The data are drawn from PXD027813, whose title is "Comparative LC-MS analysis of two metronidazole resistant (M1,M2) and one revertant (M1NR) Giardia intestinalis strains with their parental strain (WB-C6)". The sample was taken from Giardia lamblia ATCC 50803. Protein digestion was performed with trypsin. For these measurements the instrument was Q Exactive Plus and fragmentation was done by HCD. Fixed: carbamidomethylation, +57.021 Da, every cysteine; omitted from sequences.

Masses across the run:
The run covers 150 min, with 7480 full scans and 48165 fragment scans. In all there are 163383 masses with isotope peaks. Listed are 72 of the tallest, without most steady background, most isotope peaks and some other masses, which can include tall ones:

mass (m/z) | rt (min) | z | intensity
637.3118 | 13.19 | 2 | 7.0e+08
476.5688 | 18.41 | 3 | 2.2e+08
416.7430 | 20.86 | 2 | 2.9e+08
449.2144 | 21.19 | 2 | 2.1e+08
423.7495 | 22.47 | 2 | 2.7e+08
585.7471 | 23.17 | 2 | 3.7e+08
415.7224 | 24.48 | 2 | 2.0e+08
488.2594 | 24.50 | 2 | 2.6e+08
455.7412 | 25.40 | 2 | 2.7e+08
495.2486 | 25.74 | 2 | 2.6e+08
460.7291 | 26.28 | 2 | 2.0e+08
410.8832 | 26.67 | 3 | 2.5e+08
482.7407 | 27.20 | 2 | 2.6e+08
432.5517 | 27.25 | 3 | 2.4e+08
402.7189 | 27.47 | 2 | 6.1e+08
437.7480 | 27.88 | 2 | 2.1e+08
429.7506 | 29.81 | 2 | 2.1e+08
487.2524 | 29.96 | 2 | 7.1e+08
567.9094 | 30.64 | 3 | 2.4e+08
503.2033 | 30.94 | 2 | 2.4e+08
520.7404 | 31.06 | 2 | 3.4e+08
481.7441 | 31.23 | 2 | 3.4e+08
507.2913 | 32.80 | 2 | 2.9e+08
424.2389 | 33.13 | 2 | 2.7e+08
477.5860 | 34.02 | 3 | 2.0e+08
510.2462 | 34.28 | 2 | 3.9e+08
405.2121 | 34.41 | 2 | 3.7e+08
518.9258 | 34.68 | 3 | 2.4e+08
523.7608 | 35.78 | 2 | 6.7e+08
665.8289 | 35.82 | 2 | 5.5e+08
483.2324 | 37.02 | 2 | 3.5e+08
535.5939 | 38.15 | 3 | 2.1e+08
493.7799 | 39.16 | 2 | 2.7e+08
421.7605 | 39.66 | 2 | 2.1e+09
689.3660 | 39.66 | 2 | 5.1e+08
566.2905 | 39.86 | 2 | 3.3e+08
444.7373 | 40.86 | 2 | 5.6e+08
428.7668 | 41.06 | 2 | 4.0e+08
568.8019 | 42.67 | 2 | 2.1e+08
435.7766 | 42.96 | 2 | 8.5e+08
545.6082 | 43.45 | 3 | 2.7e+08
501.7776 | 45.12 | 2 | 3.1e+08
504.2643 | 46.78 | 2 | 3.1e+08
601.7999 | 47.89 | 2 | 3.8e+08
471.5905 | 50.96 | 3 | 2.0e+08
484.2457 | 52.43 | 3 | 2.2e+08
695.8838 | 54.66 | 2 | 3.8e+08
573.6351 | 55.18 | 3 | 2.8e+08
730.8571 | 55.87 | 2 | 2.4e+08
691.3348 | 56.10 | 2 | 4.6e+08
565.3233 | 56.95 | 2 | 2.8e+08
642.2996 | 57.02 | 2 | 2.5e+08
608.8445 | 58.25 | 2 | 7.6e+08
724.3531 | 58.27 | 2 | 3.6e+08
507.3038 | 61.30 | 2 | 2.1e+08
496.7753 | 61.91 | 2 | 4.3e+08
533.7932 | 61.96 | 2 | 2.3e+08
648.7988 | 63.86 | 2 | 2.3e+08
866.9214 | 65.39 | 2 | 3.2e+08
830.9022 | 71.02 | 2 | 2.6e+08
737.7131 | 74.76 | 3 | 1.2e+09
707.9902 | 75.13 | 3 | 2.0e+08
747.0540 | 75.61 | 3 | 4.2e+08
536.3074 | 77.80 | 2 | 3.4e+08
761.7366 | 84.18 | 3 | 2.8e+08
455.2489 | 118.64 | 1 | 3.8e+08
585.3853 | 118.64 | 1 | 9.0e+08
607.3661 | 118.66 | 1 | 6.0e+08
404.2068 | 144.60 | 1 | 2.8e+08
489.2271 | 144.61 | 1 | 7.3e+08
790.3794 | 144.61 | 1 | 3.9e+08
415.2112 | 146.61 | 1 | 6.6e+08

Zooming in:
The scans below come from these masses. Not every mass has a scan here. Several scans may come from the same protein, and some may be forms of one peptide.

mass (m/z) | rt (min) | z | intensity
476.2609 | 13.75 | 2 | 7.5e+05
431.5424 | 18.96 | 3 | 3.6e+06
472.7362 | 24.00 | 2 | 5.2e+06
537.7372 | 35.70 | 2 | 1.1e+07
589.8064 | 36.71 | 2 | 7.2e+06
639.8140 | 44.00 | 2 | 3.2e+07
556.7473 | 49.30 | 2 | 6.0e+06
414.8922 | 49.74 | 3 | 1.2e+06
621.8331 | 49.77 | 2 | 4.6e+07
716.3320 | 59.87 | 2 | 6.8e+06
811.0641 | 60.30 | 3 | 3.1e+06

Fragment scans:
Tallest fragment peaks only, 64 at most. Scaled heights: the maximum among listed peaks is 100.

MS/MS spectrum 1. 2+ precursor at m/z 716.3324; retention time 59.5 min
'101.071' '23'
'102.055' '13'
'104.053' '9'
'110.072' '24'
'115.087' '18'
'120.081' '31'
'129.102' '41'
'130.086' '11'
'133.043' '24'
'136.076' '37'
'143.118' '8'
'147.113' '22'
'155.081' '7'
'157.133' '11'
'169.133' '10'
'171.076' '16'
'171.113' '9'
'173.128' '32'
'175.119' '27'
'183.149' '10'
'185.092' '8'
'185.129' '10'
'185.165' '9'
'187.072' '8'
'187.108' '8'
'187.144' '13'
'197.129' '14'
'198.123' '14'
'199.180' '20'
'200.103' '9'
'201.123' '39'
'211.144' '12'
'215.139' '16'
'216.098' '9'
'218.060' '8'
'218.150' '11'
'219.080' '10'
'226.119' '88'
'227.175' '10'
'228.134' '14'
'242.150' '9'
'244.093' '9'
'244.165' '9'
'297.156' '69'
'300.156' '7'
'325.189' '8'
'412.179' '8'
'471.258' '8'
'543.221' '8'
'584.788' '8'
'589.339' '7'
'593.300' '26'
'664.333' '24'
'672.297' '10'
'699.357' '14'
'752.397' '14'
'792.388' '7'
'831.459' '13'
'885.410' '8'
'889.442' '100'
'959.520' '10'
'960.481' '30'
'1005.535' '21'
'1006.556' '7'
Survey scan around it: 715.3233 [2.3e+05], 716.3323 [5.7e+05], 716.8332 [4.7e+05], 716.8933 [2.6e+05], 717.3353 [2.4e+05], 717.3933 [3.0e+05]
Best match: DMPQAPGAPSFDAK
Conf.: 99%
Could also be: none in contention
From: Stress-induced-phosphoprotein 1 (GL50803_0027310, A8BX22)
Fragment annotation: {"y1": 147.113, "y2": 218.150, "y6": 664.333, "y8": 792.388, "y9": 889.442, "y10": 960.481, "y12++": 593.300, "b5": 543.221, "y1-H2O": 129.102, "y1-NH3": 130.086, "y2-NH3": 201.123, "y12-NH3++": 584.788, "a2": 219.080, "int(APG)": 226.119, "int(PQA)": 297.156, "immonium Q": 101.071, "immonium M": 104.053, "immonium F": 120.081}

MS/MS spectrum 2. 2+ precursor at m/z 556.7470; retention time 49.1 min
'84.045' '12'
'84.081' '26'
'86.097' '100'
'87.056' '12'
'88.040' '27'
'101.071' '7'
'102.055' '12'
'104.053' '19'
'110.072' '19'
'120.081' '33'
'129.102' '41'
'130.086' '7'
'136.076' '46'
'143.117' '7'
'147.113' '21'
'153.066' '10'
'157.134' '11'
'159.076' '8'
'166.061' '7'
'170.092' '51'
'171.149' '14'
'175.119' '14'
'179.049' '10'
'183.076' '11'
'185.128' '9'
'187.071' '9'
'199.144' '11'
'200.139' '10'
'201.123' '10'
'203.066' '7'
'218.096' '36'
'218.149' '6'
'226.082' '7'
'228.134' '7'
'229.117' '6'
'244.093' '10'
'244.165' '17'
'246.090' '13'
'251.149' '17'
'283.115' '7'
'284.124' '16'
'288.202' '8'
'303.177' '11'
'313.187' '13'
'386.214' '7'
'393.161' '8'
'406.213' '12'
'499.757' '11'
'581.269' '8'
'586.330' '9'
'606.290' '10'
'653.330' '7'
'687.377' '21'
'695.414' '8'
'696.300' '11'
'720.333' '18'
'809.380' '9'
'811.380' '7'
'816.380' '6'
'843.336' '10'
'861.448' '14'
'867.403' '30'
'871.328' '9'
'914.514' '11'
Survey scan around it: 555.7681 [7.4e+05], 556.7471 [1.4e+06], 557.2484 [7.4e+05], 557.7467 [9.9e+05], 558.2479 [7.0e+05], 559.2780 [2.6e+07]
Best match: NMFNAEGMAK
Conf.: 99%
Could also be: none in contention
From: Stress-induced-phosphoprotein 1 (GL50803_0027310, A8BX22)
Fragment annotation: {"y1": 147.113, "y2": 218.149, "y4": 406.213, "y6": 606.290, "y7": 720.333, "y8": 867.403, "b2": 246.090, "b3": 393.161, "y1-H2O": 129.102, "y1-NH3": 130.086, "y2-H2O": 200.139, "y2-NH3": 201.123, "a1": 87.056, "a2": 218.096, "immonium E-H2O": 84.045, "immonium K-NH3": 84.081, "immonium E": 102.055, "immonium M": 104.053, "immonium F": 120.081}

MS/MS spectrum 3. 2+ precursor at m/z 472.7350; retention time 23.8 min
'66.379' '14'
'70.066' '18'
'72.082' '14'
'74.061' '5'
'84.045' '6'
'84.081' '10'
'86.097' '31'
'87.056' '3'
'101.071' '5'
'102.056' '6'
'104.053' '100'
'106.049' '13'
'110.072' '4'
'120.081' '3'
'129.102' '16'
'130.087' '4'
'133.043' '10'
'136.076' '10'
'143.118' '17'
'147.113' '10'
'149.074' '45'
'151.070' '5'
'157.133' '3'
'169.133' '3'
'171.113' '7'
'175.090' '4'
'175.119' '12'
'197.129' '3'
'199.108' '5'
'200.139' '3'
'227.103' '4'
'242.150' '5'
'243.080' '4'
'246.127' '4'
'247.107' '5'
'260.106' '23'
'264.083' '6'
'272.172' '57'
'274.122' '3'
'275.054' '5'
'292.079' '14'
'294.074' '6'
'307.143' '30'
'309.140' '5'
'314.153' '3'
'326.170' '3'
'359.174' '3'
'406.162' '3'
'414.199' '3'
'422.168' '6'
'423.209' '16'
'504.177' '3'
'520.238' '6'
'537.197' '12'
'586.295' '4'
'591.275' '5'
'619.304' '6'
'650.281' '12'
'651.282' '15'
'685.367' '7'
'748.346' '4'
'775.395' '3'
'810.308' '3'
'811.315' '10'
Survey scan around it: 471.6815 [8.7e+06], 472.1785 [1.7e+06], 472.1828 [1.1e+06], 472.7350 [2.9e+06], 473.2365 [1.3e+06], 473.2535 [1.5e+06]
Best match: MQVAGADPR
Conf.: 90%
Could also be: none in contention
From: Stress-induced-phosphoprotein 1 (GL50803_0027310, A8BX22)
Fragment annotation: {"y1": 175.119, "y2": 272.172, "y6": 586.295, "y7": 685.367, "b2": 260.106, "b3": 359.174, "b2-NH3": 243.080, "immonium P": 70.066, "immonium V": 72.082, "immonium Q-NH3": 84.045, "immonium Q": 101.071, "immonium M": 104.053}

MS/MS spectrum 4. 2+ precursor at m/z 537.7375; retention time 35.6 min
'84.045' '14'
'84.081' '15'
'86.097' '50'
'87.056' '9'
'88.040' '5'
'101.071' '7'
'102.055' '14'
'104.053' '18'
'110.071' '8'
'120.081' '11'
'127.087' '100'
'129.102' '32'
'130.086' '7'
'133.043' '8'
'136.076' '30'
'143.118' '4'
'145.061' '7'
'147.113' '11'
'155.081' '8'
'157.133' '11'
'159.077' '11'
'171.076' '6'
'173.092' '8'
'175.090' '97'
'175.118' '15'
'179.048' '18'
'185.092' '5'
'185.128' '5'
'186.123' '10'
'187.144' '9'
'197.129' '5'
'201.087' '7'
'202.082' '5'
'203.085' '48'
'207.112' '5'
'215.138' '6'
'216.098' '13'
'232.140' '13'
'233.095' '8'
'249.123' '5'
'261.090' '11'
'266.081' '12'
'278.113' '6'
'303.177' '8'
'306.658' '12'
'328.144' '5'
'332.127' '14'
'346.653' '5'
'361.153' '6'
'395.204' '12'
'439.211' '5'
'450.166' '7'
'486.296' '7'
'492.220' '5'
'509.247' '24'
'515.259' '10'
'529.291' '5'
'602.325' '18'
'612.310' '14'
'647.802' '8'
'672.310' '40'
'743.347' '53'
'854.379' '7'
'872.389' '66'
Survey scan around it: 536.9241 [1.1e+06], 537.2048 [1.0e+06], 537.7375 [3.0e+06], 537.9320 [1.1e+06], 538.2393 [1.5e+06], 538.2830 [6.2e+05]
Best match: AMEAYNYGR
Conf.: 99%
Could also be: none in contention
From: Stress-induced-phosphoprotein 1 (GL50803_0027310, A8BX22)
Fragment annotation: {"y1": 175.118, "y2": 232.140, "y3": 395.204, "y4": 509.247, "y5": 672.310, "y6": 743.347, "y7": 872.389, "b2": 203.085, "b3": 332.127, "y4-NH3": 492.220, "y5-NH3++": 328.144, "y7-H2O": 854.379, "a2": 175.090, "int(EA-CO)": 173.092, "int(EA)": 201.087, "int(ME-CO)": 233.095, "int(ME)": 261.090, "int(YN)": 278.113, "immonium E-H2O": 84.045, "immonium N": 87.056, "immonium E": 102.055, "immonium M": 104.053, "immonium Y": 136.076}

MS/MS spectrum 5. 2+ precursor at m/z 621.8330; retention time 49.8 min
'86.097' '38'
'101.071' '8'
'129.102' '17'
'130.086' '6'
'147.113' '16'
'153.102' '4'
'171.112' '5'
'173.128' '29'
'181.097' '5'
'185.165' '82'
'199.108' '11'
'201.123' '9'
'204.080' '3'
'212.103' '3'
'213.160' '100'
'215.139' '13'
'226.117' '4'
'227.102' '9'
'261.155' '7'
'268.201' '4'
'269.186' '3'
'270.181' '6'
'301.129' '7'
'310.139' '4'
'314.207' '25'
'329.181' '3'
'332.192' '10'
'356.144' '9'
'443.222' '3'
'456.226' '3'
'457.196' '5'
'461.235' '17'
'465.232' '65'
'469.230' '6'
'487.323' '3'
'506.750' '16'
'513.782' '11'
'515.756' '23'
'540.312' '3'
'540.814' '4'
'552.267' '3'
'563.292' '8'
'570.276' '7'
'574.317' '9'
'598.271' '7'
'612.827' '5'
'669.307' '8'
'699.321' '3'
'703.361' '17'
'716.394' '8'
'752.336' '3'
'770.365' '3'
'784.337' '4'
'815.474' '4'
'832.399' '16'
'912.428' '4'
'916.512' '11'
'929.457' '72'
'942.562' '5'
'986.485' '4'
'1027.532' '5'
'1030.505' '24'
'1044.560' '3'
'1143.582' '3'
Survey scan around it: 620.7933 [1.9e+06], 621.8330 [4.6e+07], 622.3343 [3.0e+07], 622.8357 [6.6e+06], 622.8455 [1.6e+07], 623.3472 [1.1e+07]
Best match: VLTPEEIEANK
Conf.: 99%
Could also be: none in contention
From: Stress-induced-phosphoprotein 1 (GL50803_0027310, A8BX22)
Fragment annotation: {"y1": 147.113, "y2": 261.155, "y3": 332.192, "y4": 461.235, "y5": 574.317, "y6": 703.361, "y7": 832.399, "y8": 929.457, "y8++": 465.232, "y9": 1030.505, "y9++": 515.756, "y10": 1143.582, "b2": 213.160, "b3": 314.207, "y1-H2O": 129.102, "y1-NH3": 130.086, "y4-H2O": 443.222, "y8-NH3": 912.428, "y8-H2O++": 456.226, "y9-H2O++": 506.750, "y10-H2O++": 563.292, "a2": 185.165, "parent-H2O++": 612.827, "int(TP-CO)": 171.112, "int(TP-H2O)": 181.097, "int(TP)": 199.108, "int(LT)": 215.139, "int(PE)": 227.102, "int(PEE)": 356.144, "int(TPEE)": 457.196, "int(PEEI)": 469.230, "int(PEEIE)": 598.271, "int(PEEIEA)": 669.307, "immonium L/I": 86.097}

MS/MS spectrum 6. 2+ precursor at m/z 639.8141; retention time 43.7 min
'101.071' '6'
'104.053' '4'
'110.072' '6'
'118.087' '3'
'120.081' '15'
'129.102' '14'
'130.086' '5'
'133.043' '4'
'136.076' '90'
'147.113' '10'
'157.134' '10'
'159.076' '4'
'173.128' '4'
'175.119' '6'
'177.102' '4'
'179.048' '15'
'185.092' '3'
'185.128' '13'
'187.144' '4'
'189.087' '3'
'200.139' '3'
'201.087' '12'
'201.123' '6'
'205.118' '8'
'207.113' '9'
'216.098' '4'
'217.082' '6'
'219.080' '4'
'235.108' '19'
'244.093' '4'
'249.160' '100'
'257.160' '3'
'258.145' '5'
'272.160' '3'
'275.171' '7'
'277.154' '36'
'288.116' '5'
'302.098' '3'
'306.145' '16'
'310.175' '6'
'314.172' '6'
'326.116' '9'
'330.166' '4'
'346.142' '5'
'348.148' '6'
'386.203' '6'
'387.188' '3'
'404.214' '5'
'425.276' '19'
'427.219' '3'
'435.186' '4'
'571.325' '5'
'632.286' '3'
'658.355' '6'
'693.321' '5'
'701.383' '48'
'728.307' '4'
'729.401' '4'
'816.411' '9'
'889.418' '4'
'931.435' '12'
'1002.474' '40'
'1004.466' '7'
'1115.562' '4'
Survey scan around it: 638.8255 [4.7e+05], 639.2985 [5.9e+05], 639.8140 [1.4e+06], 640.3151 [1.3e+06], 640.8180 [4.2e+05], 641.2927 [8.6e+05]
Best match: YLADDPSLEQK
Conf.: 99%
Could also be: none in contention
From: Stress-induced-phosphoprotein 1 (GL50803_0027310, A8BX22)
Fragment annotation: {"y1": 147.113, "y2": 275.171, "y3": 404.214, "y6": 701.383, "y7": 816.411, "y8": 931.435, "y9": 1002.474, "y10": 1115.562, "b2": 277.154, "b9": 1004.466, "y1-H2O": 129.102, "y1-NH3": 130.086, "y2-H2O": 257.160, "y2-NH3": 258.145, "y3-H2O": 386.203, "y3-NH3": 387.188, "a2": 249.160, "int(LA-CO)": 157.134, "int(SL-CO)": 173.128, "int(PS)": 185.092, "int(LA)": 185.128, "int(SL)": 201.123, "int(ADD)": 302.098, "int(SLE)": 330.166, "int(PSLE)": 427.219, "immonium Q": 101.071, "immonium Y": 136.076}

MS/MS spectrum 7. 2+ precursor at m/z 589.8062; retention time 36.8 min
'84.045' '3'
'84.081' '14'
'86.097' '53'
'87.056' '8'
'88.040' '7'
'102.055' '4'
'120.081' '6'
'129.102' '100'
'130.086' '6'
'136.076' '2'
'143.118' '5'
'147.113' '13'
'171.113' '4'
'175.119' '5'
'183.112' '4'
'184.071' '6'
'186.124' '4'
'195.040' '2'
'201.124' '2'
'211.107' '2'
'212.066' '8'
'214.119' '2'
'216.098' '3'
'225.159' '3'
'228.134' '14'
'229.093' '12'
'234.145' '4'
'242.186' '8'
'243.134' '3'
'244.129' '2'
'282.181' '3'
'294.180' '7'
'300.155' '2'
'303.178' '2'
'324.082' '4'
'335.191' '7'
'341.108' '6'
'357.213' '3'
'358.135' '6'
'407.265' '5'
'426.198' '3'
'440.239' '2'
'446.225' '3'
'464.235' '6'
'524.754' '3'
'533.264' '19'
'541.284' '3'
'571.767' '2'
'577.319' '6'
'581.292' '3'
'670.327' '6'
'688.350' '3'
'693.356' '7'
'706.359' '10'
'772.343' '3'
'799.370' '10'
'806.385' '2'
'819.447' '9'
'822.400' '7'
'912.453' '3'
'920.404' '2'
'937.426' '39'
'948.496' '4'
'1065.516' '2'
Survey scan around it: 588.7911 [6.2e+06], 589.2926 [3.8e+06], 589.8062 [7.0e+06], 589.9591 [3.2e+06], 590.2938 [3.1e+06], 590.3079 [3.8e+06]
Best match: LKDEGNDLFK
Conf.: 98%
Could also be: none in contention
From: Stress-induced-phosphoprotein 1 (GL50803_0027310, A8BX22)
Fragment annotation: {"y1": 147.113, "y2": 294.180, "y3": 407.265, "y6": 693.356, "y7": 822.400, "y8": 937.426, "y9": 1065.516, "y9++": 533.264, "b2": 242.186, "b3": 357.213, "b7": 772.343, "y1-H2O": 129.102, "y1-NH3": 130.086, "y8-NH3": 920.404, "y9-NH3++": 524.754, "b2-NH3": 225.159, "parent-NH3++": 581.292, "immonium E-H2O": 84.045, "immonium K-NH3": 84.081, "immonium L/I": 86.097, "immonium N": 87.056, "immonium D": 88.040, "immonium E": 102.055, "immonium F": 120.081}
Probably co-isolated: NNELEIETSK (2+), giving b2 229.093, y2 234.145, y3 335.191, b3 358.135, y4 464.235, y5 577.319, y6 706.359, y7 819.447

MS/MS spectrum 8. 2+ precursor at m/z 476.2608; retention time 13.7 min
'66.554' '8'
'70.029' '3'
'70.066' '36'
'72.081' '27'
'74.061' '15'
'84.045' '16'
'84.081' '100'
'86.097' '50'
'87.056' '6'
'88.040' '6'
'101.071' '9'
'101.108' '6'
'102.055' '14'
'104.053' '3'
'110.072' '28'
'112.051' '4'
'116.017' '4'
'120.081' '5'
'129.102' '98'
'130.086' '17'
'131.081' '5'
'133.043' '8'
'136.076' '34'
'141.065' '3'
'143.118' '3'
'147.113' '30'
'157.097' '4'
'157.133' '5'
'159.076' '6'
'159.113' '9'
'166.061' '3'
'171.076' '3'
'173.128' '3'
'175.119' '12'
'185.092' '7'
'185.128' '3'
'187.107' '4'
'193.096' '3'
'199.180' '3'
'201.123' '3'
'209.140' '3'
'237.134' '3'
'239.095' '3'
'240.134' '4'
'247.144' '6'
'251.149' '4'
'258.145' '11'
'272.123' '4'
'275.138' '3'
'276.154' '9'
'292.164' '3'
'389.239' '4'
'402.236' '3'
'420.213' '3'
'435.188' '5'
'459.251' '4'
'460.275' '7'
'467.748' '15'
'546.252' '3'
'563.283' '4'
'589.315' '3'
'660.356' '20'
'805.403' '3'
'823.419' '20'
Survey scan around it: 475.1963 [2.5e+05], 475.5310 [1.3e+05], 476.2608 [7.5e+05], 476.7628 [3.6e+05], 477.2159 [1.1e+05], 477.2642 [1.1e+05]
Best match: KYAEAIEK
Conf.: 99%
Could also be: none in contention
From: Stress-induced-phosphoprotein 1 (GL50803_0027310, A8BX22)
Fragment annotation: {"y1": 147.113, "y2": 276.154, "y3": 389.239, "y4": 460.275, "y5": 589.315, "y6": 660.356, "y7": 823.419, "b2": 292.164, "b5": 563.283, "b7": 805.403, "y1-H2O": 129.102, "y1-NH3": 130.086, "y2-H2O": 258.145, "b2-NH3": 275.138, "b5-NH3": 546.252, "a1": 101.108, "parent-NH3++": 467.748, "int(AEA)": 272.123, "int(YAEA)": 435.188, "immonium E-H2O": 84.045, "immonium K-NH3": 84.081, "immonium L/I": 86.097, "immonium E": 102.055, "immonium Y": 136.076}

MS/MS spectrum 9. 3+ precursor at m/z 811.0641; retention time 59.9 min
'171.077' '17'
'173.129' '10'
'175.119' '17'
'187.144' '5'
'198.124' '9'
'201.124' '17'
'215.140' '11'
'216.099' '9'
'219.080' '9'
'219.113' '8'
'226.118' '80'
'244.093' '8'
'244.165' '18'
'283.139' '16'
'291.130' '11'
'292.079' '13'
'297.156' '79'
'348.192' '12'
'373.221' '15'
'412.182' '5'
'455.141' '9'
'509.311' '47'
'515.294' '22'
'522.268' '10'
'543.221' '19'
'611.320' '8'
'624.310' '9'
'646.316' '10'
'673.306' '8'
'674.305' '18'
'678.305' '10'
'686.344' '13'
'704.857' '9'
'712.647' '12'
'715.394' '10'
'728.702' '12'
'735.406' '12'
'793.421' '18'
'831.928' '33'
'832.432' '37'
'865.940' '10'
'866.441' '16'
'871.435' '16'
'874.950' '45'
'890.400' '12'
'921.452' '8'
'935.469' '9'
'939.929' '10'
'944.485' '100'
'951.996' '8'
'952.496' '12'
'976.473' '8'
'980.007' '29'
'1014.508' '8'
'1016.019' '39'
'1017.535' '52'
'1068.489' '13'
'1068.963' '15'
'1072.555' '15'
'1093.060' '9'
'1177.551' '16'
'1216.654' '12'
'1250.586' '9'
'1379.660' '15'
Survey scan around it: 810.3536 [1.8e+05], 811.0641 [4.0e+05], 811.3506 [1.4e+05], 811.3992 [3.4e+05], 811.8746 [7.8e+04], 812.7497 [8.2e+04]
Best match: DMPQAPGAPSFDAKPANPEPPAPK as its M+1 isotope
Conf.: 90%
Could also be: none in contention
From: Stress-induced-phosphoprotein 1 (GL50803_0027310, A8BX22)
Fragment annotation: {"y2": 244.165, "y5": 509.311, "y7": 735.406, "y10": 1017.535, "y12": 1216.654, "y16++": 831.928, "y19++": 944.485, "y20++": 980.007, "y22+++": 728.702, "b5": 543.221, "y8-NH3": 832.432, "y19-H2O++": 935.469, "a2": 219.080, "int(APG)": 226.118, "int(PAN)": 283.139, "int(PQA)": 297.156, "int(ANPE)": 412.182, "int(PQAPGA)": 522.268, "int(PSFDAK)": 646.316}

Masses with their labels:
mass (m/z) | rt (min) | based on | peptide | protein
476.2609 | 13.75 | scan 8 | KYAEAIEK | Stress-induced-phosphoprotein 1 (A8BX22)
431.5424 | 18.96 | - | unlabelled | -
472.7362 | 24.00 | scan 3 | MQVAGADPR | Stress-induced-phosphoprotein 1 (A8BX22)
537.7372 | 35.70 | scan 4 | AMEAYNYGR | Stress-induced-phosphoprotein 1 (A8BX22)
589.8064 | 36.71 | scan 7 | LKDEGNDLFK | Stress-induced-phosphoprotein 1 (A8BX22)
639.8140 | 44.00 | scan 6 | YLADDPSLEQK | Stress-induced-phosphoprotein 1 (A8BX22)
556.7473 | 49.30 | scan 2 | NMFNAEGMAK | Stress-induced-phosphoprotein 1 (A8BX22)
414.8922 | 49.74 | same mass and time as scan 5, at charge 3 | VLTPEEIEANK | Stress-induced-phosphoprotein 1 (A8BX22)
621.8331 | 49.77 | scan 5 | VLTPEEIEANK | Stress-induced-phosphoprotein 1 (A8BX22)
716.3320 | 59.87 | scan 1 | DMPQAPGAPSFDAK | Stress-induced-phosphoprotein 1 (A8BX22)
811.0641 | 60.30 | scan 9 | DMPQAPGAPSFDAKPANPEPPAPK as its M+1 isotope | Stress-induced-phosphoprotein 1 (A8BX22)

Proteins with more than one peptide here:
- Scans 1, 2, 3, 4, 5, 6, 7, 8 and 9: 9 peptides of Stress-induced-phosphoprotein 1 (GL50803_0027310, A8BX22). These scans cover residues 137-146, 156-166, 178-186, 204-227, 232-252, 255-262 and 296-304 of its 587 residues.